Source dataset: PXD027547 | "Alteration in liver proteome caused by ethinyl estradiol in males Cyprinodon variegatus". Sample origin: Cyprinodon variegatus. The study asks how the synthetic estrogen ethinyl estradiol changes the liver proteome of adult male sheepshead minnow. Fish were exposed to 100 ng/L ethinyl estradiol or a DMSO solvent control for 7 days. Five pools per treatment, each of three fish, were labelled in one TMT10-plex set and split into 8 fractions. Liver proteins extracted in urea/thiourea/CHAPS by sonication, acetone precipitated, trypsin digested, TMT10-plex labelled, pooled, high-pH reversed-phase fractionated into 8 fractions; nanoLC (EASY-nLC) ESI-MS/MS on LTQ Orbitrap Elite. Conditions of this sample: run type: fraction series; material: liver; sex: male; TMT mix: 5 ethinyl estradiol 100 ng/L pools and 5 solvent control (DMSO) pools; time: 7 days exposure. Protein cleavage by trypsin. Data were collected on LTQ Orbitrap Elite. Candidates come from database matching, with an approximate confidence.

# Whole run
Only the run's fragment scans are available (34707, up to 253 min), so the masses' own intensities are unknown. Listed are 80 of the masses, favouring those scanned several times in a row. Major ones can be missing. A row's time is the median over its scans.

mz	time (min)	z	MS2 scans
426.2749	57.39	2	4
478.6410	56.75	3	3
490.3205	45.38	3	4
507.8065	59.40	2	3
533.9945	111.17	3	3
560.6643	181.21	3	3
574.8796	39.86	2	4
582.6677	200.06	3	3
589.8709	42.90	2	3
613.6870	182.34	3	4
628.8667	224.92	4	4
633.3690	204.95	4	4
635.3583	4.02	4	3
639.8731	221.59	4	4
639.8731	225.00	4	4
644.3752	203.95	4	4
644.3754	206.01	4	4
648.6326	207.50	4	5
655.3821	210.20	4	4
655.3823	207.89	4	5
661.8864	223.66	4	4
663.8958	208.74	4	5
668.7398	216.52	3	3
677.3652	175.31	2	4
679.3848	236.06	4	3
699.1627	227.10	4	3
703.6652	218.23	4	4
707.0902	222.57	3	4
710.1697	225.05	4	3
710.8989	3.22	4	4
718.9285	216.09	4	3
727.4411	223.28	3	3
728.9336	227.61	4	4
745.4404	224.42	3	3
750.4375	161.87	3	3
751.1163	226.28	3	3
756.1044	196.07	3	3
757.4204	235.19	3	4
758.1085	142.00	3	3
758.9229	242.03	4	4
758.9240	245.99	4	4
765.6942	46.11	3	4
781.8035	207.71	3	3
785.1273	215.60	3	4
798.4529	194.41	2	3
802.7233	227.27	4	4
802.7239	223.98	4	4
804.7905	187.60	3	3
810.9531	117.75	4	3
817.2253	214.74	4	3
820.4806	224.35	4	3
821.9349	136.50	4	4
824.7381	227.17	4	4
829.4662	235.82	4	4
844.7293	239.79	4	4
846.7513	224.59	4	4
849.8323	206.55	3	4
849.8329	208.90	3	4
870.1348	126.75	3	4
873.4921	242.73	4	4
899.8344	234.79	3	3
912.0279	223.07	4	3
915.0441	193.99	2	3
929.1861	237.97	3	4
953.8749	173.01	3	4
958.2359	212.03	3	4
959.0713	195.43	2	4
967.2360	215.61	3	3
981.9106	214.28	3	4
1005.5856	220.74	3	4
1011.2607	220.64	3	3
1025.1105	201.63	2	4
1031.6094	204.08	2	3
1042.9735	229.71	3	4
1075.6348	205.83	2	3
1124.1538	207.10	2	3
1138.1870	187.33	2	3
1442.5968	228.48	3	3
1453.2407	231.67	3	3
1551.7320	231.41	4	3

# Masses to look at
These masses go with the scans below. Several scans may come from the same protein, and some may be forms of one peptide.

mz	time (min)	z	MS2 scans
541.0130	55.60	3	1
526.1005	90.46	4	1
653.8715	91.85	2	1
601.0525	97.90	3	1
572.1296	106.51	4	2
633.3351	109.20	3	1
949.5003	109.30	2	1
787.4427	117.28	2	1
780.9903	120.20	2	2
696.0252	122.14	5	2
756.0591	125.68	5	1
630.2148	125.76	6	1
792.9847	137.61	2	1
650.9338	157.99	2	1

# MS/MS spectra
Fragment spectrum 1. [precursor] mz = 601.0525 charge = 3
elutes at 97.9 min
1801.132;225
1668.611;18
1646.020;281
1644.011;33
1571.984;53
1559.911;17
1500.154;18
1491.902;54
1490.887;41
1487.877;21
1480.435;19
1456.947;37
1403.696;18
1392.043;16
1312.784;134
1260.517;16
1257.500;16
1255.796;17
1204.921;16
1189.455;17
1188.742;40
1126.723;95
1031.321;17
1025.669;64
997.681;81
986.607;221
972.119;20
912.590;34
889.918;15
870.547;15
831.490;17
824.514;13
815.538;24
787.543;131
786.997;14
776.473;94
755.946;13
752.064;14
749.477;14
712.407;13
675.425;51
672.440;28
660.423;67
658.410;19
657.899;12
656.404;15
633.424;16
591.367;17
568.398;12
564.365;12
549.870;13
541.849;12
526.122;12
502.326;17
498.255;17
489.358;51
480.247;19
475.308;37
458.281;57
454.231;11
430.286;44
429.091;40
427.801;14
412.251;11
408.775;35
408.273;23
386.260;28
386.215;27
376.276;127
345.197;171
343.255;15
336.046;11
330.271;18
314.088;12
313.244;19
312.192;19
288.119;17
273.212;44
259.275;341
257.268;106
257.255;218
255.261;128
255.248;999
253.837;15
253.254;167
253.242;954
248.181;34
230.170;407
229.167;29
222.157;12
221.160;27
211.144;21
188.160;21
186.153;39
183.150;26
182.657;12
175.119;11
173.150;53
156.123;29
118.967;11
Annotation:
* 230.170 = intact tag
* 312.192 = int(PIT)
* 345.197 = b(1)
* 376.276 = y(1)
* 408.273 = b(3)++
* 430.286 = a(2)
* 458.281 = b(2)
* 489.358 = y(2)
* 498.255 = int(PITE[Carbamidomethyl])
* 568.398 = int(IK[TMT6plex]P)
* 672.440 = y(7)++
* 675.425 = y(3)
* 776.473 = y(4)
* 787.543 = a(3)
* 815.538 = b(3)
* 912.590 = b(4)
* 986.607 = y(6)
* 997.681 = a(5)
* 1025.669 = b(5)
* 1126.723 = b(6)
* 1312.784 = b(7)
* 1456.947 = y(8)
* 1801.132 = precursor
Match: [TMT6plex]-DIK[TMT6plex]PITE[Carbamidomethyl]IK[TMT6plex] (prob. 0.90)

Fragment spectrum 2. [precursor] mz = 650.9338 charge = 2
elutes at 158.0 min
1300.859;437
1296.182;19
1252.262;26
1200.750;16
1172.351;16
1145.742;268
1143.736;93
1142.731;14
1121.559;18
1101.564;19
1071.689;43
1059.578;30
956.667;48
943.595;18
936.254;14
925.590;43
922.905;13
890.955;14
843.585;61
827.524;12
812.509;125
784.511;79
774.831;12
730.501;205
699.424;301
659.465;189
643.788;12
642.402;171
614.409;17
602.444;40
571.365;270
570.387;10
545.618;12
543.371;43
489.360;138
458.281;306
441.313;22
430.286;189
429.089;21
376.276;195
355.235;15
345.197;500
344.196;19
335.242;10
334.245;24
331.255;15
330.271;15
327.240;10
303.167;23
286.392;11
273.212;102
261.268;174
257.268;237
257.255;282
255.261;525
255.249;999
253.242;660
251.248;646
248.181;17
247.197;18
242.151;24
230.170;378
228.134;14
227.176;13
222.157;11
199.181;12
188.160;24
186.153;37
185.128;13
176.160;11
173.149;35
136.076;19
Annotation:
* 230.170 = intact tag
* 242.151 = int(LAG)
* 345.197 = b(1)
* 355.235 = int(LLAG)
* 376.276 = y(1)
* 430.286 = a(2)
* 458.281 = b(2)
* 489.360 = y(2)
* 543.371 = a(3)
* 571.365 = b(3)
* 602.444 = y(3)
* 614.409 = a(4)
* 642.402 = b(4)
* 659.465 = y(4)
* 699.424 = b(5)
* 730.501 = y(5)
* 784.511 = a(6)
* 812.509 = b(6)
* 843.585 = y(6)
* 925.590 = b(7)
* 956.667 = y(7)
* 1300.859 = precursor
Match: [TMT6plex]-DLLAGLLK[TMT6plex] (prob. 0.99)

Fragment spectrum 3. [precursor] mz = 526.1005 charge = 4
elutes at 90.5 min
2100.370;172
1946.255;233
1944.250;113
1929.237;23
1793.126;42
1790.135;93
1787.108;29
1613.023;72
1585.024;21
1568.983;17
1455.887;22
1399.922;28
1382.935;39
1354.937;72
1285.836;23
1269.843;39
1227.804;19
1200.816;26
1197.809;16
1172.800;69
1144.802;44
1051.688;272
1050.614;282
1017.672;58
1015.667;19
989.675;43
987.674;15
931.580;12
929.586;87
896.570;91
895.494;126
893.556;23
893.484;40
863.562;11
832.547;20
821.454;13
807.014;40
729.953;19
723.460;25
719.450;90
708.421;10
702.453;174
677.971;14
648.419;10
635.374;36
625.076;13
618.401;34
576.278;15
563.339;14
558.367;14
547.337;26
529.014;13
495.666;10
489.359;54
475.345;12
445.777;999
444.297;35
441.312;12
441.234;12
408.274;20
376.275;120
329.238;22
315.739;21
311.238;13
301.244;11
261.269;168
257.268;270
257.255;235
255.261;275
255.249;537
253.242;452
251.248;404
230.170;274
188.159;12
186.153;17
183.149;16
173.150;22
Relative to scan 1, the neutral mass is about 300.24 Da heavier. Shared peaks include scan 1's y(1) and y(2). Shifted by that mass: that scan's b(7) to 1613.023 (b(8) here).
Annotation:
* 230.170 = intact tag
* 376.275 = y(1)
* 408.274 = b(3)++
* 489.359 = y(2)
* 618.401 = y(3)
* 702.453 = b(2)
* 719.450 = y(4)
* 807.014 = b(8)++
* 863.562 = b(9)++
* 929.586 = y(6)
* 1144.802 = a(4)
* 1172.800 = b(4)
* 1269.843 = b(5)
* 1354.937 = a(6)
* 1382.935 = b(6)
* 1399.922 = y(8)
* 1585.024 = a(8)
* 1613.023 = b(8)
Match: [TMT6plex]-K[TMT6plex]DIK[TMT6plex]PITEIK[TMT6plex] (prob. 0.90)

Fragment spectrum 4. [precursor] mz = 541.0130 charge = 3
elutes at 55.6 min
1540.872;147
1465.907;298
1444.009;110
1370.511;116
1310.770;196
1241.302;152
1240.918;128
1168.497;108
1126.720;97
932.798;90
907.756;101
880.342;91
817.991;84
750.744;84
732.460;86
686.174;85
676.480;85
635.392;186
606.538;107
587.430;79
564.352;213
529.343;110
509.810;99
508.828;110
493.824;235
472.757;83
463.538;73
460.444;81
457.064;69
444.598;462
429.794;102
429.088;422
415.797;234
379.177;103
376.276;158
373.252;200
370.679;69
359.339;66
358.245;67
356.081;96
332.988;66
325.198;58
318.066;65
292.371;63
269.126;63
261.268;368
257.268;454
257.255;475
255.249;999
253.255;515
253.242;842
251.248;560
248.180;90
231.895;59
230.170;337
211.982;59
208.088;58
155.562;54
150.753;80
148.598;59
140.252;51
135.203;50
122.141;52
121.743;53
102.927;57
Annotation:
* 230.170 = intact tag
* 373.252 = b(3)++
* 376.276 = y(1)
* 429.794 = b(4)++
* 493.824 = b(5)++
* 529.343 = b(6)++
* 564.352 = y(3)
* 587.430 = b(1)
* 635.392 = y(4)
Match: [TMT6plex]-K[TMT6plex]TGIQASTK[TMT6plex] (prob. 0.90)

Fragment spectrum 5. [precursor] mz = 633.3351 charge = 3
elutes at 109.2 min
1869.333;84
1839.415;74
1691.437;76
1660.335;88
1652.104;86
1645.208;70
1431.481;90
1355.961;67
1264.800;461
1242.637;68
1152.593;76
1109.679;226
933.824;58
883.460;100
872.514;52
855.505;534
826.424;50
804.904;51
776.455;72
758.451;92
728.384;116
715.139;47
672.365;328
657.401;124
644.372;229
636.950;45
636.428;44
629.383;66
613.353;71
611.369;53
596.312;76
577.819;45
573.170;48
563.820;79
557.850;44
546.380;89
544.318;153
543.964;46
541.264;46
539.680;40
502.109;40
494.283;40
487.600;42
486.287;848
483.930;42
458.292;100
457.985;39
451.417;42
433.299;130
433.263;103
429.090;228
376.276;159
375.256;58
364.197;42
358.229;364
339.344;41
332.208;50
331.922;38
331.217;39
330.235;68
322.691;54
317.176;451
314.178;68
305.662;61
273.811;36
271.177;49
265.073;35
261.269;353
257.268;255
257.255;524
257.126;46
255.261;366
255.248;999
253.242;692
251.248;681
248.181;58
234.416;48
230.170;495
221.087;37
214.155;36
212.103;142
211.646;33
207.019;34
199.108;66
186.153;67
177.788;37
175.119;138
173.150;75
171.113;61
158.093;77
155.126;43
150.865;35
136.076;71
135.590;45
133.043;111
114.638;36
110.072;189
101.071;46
Annotation:
* 101.071 = Imm-Q
* 133.043 = Imm-C(cam)
* 158.093 = y(1)-NH3
* 175.119 = y(1)
* 230.170 = intact tag
* 271.177 = y(2)-NH3
* 330.235 = a(1)
* 358.229 = b(1)
* 458.292 = a(2)
* 486.287 = b(2)
* 544.318 = y(4)
* 644.372 = a(3)
* 657.401 = y(5)
* 672.365 = b(3)
* 758.451 = y(6)
* 855.505 = y(7)
* 883.460 = b(5)
Match: [TMT6plex]-QQWPNC[Carbamidomethyl]PTLQQIR (prob. 0.99)

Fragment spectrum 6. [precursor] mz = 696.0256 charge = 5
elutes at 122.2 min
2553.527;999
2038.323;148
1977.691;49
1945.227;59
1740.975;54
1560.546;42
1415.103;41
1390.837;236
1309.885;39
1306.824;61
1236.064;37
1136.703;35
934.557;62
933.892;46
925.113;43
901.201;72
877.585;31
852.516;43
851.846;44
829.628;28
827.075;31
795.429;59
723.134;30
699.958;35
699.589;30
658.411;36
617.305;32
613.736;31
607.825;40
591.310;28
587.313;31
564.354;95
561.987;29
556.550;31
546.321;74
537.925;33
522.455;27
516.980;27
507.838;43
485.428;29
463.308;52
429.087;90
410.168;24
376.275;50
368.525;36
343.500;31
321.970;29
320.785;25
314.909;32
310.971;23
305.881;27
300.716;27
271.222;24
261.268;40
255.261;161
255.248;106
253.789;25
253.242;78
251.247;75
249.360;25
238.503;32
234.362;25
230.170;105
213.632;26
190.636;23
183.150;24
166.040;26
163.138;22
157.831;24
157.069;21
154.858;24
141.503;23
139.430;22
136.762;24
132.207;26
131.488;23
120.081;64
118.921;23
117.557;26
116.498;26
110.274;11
Annotation:
* 120.081 = Imm-F
* 230.170 = intact tag
* 376.275 = y(1)
* 463.308 = y(2)
* 564.354 = y(3)
* 851.846 = b(17)+++
* 933.892 = b(19)+++
* 2038.323 = b(12)
* 2553.527 = b(17)
Match: IAK[TMT6plex]DIK[TMT6plex]PITEIK[TMT6plex]QTGNDFVITSK[TMT6plex] (prob. 0.55); or something unlisted (prob. 0.45)

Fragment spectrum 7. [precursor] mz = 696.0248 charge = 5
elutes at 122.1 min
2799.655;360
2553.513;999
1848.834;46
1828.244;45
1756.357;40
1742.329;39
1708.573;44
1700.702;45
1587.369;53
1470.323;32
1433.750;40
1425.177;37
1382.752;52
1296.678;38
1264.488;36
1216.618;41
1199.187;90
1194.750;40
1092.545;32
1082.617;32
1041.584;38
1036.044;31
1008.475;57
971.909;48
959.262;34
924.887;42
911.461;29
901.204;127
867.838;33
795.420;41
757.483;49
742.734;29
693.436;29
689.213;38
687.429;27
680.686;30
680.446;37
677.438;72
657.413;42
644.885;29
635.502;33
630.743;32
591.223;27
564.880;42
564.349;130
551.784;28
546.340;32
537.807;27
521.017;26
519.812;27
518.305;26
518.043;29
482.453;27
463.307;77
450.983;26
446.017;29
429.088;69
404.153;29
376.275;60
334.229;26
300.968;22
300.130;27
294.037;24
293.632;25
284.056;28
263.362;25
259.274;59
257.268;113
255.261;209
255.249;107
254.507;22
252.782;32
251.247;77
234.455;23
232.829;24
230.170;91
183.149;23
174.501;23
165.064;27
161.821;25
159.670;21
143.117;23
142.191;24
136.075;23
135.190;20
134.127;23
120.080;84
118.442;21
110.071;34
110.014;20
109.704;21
Annotation:
* 120.080 = Imm-F
* 230.170 = intact tag
* 376.275 = y(1)
* 463.307 = y(2)
* 546.340 = y(3)-H2O
* 564.349 = y(3)
* 657.413 = b(4)
* 677.438 = y(4)
* 2553.513 = b(17)
* 2799.655 = b(19)
Match: IAK[TMT6plex]DIK[TMT6plex]PITEIK[TMT6plex]QTGNDFVITSK[TMT6plex] (prob. 0.90)

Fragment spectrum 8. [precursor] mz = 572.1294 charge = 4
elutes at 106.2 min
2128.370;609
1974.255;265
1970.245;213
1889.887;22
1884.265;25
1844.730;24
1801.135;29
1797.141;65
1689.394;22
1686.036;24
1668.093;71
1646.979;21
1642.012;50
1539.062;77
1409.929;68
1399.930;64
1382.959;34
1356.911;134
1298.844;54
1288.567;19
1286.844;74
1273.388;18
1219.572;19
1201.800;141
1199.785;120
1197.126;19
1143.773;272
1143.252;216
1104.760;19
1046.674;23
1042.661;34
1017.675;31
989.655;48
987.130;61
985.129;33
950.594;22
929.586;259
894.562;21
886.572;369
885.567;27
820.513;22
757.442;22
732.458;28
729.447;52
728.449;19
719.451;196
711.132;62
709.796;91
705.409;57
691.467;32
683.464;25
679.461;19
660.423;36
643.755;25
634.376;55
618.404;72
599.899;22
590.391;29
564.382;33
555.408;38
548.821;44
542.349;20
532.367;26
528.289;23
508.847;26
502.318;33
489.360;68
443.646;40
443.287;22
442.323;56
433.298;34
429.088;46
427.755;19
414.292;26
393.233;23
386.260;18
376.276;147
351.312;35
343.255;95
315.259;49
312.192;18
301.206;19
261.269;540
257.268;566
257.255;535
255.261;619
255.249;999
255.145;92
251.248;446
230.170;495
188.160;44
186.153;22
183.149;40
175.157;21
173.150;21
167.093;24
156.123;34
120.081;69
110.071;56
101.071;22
Relative to scan 3, the neutral mass is about 184.12 Da heavier. Shared peaks include scan 3's y(1), y(2), y(3), y(4), y(6) and y(8). Moved by the same mass: scan 3's b(2) to 886.572 (b(4) here), b(4) to 1356.911 (b(6) here), b(8) to 1797.141 (b(10) here).
Annotation:
* 230.170 = intact tag
* 315.259 = a(1)
* 343.255 = b(1)
* 376.276 = y(1)
* 414.292 = b(2)
* 489.360 = y(2)
* 618.404 = y(3)
* 691.467 = y(8)-H2O++
* 719.451 = y(4)
* 886.572 = b(4)
* 929.586 = y(6)
* 1143.252 = precursor++
* 1286.844 = y(7)
* 1356.911 = b(6)
* 1399.930 = y(8)
* 1668.093 = b(9)
* 1797.141 = b(10)
Match: [TMT6plex]-IAK[TMT6plex]DIK[TMT6plex]PITEIK[TMT6plex] (prob. 0.99)

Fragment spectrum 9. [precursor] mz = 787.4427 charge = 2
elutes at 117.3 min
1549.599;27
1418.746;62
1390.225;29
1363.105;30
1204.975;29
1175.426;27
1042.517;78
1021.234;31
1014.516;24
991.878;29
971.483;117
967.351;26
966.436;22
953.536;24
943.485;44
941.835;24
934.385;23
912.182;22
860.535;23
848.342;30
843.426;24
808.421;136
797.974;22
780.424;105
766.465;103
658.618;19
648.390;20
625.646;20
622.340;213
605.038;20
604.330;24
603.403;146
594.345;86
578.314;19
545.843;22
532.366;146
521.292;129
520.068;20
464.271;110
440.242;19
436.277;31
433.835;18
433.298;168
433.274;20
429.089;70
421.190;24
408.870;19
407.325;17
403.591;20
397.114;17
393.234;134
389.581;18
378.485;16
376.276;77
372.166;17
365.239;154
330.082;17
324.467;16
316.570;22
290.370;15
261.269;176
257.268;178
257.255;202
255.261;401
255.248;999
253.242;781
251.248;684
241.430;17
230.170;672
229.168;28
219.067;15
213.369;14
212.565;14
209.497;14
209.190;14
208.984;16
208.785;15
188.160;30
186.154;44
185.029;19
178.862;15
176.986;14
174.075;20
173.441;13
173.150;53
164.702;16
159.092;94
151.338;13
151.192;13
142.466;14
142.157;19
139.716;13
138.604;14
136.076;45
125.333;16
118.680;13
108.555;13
Annotation:
* 136.076 = Imm-Y
* 159.092 = Imm-W
* 230.170 = intact tag
* 365.239 = a(1)
* 376.276 = y(1)
* 393.234 = b(1)
* 421.190 = int(WYA)
* 433.298 = y(2)
* 436.277 = a(2)
* 464.271 = b(2)
* 521.292 = b(3)
* 532.366 = y(3)
* 594.345 = a(4)
* 603.403 = y(4)
* 604.330 = b(4)-H2O
* 622.340 = b(4)
* 766.465 = y(5)
* 780.424 = a(5)
* 808.421 = b(5)
* 943.485 = a(6)
* 971.483 = b(6)
* 1042.517 = b(7)
Match: [TMT6plex]-YAGTWYAVGK[TMT6plex] (prob. 0.99)

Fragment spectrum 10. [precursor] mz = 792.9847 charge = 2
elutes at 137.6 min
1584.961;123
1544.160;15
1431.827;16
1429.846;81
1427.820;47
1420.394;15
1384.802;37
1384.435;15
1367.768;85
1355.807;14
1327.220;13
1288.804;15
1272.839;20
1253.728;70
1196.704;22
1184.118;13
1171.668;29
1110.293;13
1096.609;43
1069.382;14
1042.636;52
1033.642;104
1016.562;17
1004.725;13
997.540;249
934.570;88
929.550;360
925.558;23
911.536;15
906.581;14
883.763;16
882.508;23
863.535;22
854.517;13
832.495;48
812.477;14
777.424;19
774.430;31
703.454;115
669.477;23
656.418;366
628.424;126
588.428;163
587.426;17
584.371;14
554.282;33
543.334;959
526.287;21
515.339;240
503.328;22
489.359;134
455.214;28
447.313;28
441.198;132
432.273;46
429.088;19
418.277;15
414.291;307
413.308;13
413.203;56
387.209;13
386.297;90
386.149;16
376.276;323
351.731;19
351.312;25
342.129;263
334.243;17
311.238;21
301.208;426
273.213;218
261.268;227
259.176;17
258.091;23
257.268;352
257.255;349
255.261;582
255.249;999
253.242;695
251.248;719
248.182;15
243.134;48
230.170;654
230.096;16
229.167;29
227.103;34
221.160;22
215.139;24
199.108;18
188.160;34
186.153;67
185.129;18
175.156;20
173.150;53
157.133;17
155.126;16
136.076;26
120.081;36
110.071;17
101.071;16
Annotation:
* 230.170 = intact tag
* 273.213 = a(1)
* 301.208 = b(1)
* 342.129 = int(PED)
* 376.276 = y(1)
* 386.297 = a(2)
* 414.291 = b(2)
* 441.198 = int(PEDV)
* 455.214 = int(LPED)
* 489.359 = y(2)
* 515.339 = a(3)
* 543.334 = b(3)
* 554.282 = int(PEDVI)
* 588.428 = y(3)
* 628.424 = a(4)
* 656.418 = b(4)
* 703.454 = y(4)
* 832.495 = y(5)
* 854.517 = a(6)
* 882.508 = b(6)
* 911.536 = y(6)-H2O
* 929.550 = y(6)
* 997.540 = b(7)
* 1042.636 = y(7)
* 1096.609 = b(8)
* 1171.668 = y(8)
* 1584.961 = precursor
Match: [TMT6plex]-ALELPEDVIK[TMT6plex] (prob. 0.99)
Probable second peptide in the scan: [TMT6plex]-K[TMT6plex]FEAVYGNQFTPC[Carbamidomethyl]QLLLDHAK[TMT6plex] (4+, m/z 792.44): y(2) 447.313, y(3) 584.371, y(5) 812.477, b(3) 863.535, b(4) 934.570, b(5) 1033.642, b(6) 1196.704, b(7) 1253.728, b(8) 1367.768

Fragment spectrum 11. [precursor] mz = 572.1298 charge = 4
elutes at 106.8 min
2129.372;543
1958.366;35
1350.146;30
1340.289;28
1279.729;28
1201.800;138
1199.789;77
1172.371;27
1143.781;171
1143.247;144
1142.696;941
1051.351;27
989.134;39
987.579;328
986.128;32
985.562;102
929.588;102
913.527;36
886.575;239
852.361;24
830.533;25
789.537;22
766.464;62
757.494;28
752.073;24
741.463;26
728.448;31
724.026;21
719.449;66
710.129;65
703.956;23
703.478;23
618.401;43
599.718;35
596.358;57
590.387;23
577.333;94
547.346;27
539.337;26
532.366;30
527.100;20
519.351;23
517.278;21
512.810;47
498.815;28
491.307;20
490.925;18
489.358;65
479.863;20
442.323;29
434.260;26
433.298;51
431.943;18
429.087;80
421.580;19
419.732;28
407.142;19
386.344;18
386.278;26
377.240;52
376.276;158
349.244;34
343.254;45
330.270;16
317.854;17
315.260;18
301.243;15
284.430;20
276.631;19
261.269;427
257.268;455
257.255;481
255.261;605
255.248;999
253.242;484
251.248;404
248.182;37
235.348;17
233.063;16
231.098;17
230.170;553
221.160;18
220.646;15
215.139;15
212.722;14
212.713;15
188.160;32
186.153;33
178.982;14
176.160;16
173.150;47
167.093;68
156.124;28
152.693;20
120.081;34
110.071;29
The same precursor as scan 8. Recurring here: that scan's b(1), b(4), y(1), y(2), y(3), y(4) and y(6).
Annotation:
* 230.170 = intact tag
* 315.260 = a(1)
* 343.254 = b(1)
* 376.276 = y(1)
* 386.278 = b(3)++
* 489.358 = y(2)
* 599.718 = b(10)+++
* 618.401 = y(3)
* 719.449 = y(4)
* 886.575 = b(4)
* 929.588 = y(6)
* 1143.247 = precursor++
Match: [TMT6plex]-IAK[TMT6plex]DIK[TMT6plex]PITEIK[TMT6plex] (prob. 0.90)

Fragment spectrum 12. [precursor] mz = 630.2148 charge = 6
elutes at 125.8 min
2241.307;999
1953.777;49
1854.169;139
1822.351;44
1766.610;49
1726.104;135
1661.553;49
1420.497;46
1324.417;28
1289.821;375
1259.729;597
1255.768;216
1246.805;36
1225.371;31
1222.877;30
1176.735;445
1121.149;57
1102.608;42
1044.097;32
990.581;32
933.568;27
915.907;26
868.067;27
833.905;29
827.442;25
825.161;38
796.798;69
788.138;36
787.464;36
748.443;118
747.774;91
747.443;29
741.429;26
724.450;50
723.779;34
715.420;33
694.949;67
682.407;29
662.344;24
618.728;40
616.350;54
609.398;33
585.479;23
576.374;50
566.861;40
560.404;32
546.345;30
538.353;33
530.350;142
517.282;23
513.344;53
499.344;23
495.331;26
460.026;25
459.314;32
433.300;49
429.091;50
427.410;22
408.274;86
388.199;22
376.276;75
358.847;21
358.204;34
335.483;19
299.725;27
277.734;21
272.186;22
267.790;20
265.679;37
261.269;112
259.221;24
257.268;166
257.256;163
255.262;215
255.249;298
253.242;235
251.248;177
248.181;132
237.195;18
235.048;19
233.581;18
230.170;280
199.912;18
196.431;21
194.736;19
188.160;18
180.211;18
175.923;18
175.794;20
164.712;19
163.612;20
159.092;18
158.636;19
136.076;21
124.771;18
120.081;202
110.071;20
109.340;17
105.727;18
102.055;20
Annotation:
* 102.055 = Imm-E
* 120.081 = Imm-F
* 230.170 = intact tag
* 265.679 = y(3)++
* 376.276 = y(1)
* 408.274 = b(3)++
* 433.300 = y(2)
* 459.314 = int(K[TMT6plex]T)
* 513.344 = b(5)++
* 530.350 = y(3)
* 538.353 = y(6)++
* 546.345 = int(TSK[TMT6plex])
* 618.728 = b(10)+++
* 694.949 = y(9)++
* 747.774 = b(14)+++
* 796.798 = b(15)+++
* 1121.149 = b(14)++
* 1176.735 = y(7)
* 1255.768 = b(7)
* 1289.821 = y(8)
* 1726.104 = b(9)
* 1854.169 = b(10)
* 2241.307 = b(14)
Match: [TMT6plex]-DIK[TMT6plex]PITEIK[TMT6plex]QTGNDFVITSK[TMT6plex]TPGK[TMT6plex] (prob. 0.99)

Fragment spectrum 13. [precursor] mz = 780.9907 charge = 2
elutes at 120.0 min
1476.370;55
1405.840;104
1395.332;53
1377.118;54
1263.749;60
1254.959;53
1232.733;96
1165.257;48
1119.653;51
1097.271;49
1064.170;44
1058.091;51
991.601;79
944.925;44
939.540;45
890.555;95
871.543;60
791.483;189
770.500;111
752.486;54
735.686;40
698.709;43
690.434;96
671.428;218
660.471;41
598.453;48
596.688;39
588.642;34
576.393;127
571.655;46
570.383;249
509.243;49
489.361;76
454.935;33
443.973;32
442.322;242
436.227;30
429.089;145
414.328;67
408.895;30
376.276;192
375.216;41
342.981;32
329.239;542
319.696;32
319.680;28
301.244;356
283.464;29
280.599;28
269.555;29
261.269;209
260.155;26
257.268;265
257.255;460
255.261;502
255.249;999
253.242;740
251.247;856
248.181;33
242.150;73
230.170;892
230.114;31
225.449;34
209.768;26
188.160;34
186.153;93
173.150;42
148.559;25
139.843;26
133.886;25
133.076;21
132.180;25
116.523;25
Annotation:
* 230.170 = intact tag
* 301.244 = a(1)
* 329.239 = b(1)
* 376.276 = y(1)
* 414.328 = a(2)
* 442.322 = b(2)
* 489.361 = y(2)
* 570.383 = b(3)
* 576.393 = y(3)
* 671.428 = b(4)
* 690.434 = y(4)
* 752.486 = b(5)-H2O
* 770.500 = b(5)
* 791.483 = y(5)
* 871.543 = b(6)
* 890.555 = y(6)
* 991.601 = y(7)
* 1119.653 = y(8)
* 1232.733 = y(9)
Match: [TMT6plex]-VIQTVTNSLK[TMT6plex] (prob. 0.99)

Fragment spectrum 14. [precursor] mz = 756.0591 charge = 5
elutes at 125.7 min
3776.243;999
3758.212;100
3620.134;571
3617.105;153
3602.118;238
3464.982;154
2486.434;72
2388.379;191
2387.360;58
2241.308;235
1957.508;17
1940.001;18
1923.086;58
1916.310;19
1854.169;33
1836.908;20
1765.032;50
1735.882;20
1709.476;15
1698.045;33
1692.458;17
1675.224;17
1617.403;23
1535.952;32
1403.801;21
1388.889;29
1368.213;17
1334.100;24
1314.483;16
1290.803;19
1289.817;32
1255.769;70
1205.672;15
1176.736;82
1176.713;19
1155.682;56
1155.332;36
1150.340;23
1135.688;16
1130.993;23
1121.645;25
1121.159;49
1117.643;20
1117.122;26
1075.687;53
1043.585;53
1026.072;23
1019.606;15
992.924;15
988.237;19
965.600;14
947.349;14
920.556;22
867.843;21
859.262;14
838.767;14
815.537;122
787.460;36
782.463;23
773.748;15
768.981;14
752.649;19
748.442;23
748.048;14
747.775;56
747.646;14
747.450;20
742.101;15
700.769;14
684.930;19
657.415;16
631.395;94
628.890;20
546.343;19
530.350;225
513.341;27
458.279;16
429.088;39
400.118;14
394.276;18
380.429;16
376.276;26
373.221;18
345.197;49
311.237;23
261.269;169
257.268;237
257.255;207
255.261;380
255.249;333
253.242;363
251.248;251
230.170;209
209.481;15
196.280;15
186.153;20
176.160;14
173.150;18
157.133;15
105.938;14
The same neutral mass as scan 12, at another charge and at about the same time. The peaks in common include scan 12's b(10), b(14), b(14)++, b(14)+++, y(1), y(3), y(7) and y(8).
Annotation:
* 230.170 = intact tag
* 345.197 = b(1)
* 376.276 = y(1)
* 458.279 = b(2)
* 513.341 = b(5)++
* 530.350 = y(3)
* 546.343 = int(TSK[TMT6plex])
* 631.395 = y(4)
* 684.930 = b(8)++
* 747.775 = b(14)+++
* 752.649 = precursor-NH3^5
* 815.537 = b(3)
* 1026.072 = y(15)++
* 1075.687 = y(6)
* 1121.159 = b(14)++
* 1176.736 = y(7)
* 1255.769 = b(7)
* 1289.817 = y(8)
* 1388.889 = y(9)
* 1535.952 = y(10)
* 1765.032 = y(12)
* 1854.169 = b(10)
* 1923.086 = y(14)
* 2241.308 = b(14)
* 2388.379 = b(15)
* 3776.243 = precursor
Match: [TMT6plex]-DIK[TMT6plex]PITEIK[TMT6plex]QTGNDFVITSK[TMT6plex]TPGK[TMT6plex] (prob. 0.99)

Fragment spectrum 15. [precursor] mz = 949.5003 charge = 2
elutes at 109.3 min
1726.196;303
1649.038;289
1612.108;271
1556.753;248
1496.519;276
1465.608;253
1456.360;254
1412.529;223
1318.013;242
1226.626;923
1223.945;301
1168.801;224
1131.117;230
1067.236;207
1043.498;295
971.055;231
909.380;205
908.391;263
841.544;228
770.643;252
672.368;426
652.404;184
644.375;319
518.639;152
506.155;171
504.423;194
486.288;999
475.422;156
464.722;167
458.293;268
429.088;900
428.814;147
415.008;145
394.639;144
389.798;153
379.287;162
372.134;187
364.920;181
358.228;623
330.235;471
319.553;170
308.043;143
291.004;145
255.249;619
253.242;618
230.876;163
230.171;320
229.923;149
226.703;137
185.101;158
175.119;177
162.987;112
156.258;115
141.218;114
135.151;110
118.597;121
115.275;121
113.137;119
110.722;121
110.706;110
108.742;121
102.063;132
The same neutral mass as scan 5, at another charge and at about the same time. Shared peaks include scan 5's b(1), b(2), b(3) and y(1).
Annotation:
* 175.119 = y(1)
* 230.171 = intact tag
* 330.235 = a(1)
* 358.228 = b(1)
* 372.134 = int(PNC[Carbamidomethyl])
* 458.293 = a(2)
* 486.288 = b(2)
* 644.375 = a(3)
* 672.368 = b(3)
* 1043.498 = b(6)
* 1226.626 = y(10)
Match: [TMT6plex]-QQWPNC[Carbamidomethyl]PTLQQIR (prob. 0.90)

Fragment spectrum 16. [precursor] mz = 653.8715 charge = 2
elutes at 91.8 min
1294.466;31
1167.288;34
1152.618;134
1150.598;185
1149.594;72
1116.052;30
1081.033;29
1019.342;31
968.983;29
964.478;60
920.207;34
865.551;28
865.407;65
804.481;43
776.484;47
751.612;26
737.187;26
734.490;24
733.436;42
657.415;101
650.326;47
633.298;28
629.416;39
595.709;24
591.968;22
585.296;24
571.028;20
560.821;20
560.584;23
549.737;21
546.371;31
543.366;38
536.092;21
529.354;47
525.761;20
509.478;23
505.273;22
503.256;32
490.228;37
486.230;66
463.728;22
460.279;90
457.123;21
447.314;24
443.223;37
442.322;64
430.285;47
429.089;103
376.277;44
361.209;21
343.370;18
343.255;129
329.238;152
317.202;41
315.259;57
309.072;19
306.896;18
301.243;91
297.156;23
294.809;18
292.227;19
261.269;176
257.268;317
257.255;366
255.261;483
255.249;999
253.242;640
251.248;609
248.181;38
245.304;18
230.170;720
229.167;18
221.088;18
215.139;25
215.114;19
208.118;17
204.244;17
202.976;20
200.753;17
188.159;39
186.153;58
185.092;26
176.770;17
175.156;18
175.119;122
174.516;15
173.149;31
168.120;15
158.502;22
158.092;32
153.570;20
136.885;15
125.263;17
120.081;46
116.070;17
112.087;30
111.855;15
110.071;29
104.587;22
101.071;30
Annotation:
* 101.071 = Imm-Q
* 112.087 = Imm-R-NH3
* 120.081 = Imm-F
* 158.092 = y(1)-NH3
* 175.119 = y(1)
* 215.114 = y(2)-NH3
* 230.170 = intact tag
* 315.259 = a(1)
* 343.255 = b(1)
* 442.322 = b(2)
* 486.230 = y(5)-NH3
* 503.256 = y(5)
* 529.354 = b(3)
* 629.416 = a(4)
* 633.298 = y(6)-NH3
* 650.326 = y(6)
* 657.415 = b(4)
* 776.484 = a(5)
* 804.481 = b(5)
* 865.407 = y(8)
* 964.478 = y(9)
Match: [TMT6plex]-LVSQFPSSGR (prob. 0.90)

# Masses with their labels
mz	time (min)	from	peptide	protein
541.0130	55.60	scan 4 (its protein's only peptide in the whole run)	[TMT6plex]-K[TMT6plex]TGIQASTK[TMT6plex]	U4/U6 small nuclear ribonucleoprotein Prp3 (A0A3Q2DYC9) (rests on one peptide)
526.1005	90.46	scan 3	[TMT6plex]-K[TMT6plex]DIK[TMT6plex]PITEIK[TMT6plex]	Fatty acid-binding protein, liver-type (A0A3Q2GN34)
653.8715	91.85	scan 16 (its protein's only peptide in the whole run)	[TMT6plex]-LVSQFPSSGR	Cleavage stimulation factor subunit 3 (A0A3Q2EEV3) (rests on one peptide)
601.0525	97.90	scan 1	[TMT6plex]-DIK[TMT6plex]PITE[Carbamidomethyl]IK[TMT6plex]	Fatty acid-binding protein, liver-type (A0A3Q2GN34)
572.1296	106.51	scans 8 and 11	[TMT6plex]-IAK[TMT6plex]DIK[TMT6plex]PITEIK[TMT6plex]	Fatty acid-binding protein, liver-type (A0A3Q2GN34)
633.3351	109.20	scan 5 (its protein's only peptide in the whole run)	[TMT6plex]-QQWPNC[Carbamidomethyl]PTLQQIR	Cathepsin B (A0A3Q2EKC1) (rests on one peptide)
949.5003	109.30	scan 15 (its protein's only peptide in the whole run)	[TMT6plex]-QQWPNC[Carbamidomethyl]PTLQQIR	Cathepsin B (A0A3Q2EKC1) (rests on one peptide)
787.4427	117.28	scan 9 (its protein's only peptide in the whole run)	[TMT6plex]-YAGTWYAVGK[TMT6plex]	Plasma retinol-binding protein II (A0A3Q2EJH8) (rests on one peptide)
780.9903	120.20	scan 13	[TMT6plex]-VIQTVTNSLK[TMT6plex]	non-specific serine/threonine protein kinase (A0A3Q2DB85)
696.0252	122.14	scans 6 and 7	IAK[TMT6plex]DIK[TMT6plex]PITEIK[TMT6plex]QTGNDFVITSK[TMT6plex]	Fatty acid-binding protein, liver-type (A0A3Q2GN34)
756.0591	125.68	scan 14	[TMT6plex]-DIK[TMT6plex]PITEIK[TMT6plex]QTGNDFVITSK[TMT6plex]TPGK[TMT6plex]	Fatty acid-binding protein, liver-type (A0A3Q2GN34)
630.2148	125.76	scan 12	[TMT6plex]-DIK[TMT6plex]PITEIK[TMT6plex]QTGNDFVITSK[TMT6plex]TPGK[TMT6plex]	Fatty acid-binding protein, liver-type (A0A3Q2GN34)
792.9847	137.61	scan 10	[TMT6plex]-ALELPEDVIK[TMT6plex]	Fatty acid-binding protein, liver-type (A0A3Q2GN34)
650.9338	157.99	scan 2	[TMT6plex]-DLLAGLLK[TMT6plex]	non-specific serine/threonine protein kinase (A0A3Q2DB85)

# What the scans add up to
- Scans 1, 3, 7, 8, 10, 11, 12 and 14: 6 peptides of Fatty acid-binding protein, liver-type (A0A3Q2GN34). These scans cover residues 21-57 of its 126 residues. Scan 6 may belong here too.
- Scans 2 and 13: 2 peptides of non-specific serine/threonine protein kinase (A0A3Q2DB85). These scans cover residues 103-112 and 380-387 of its 470 residues.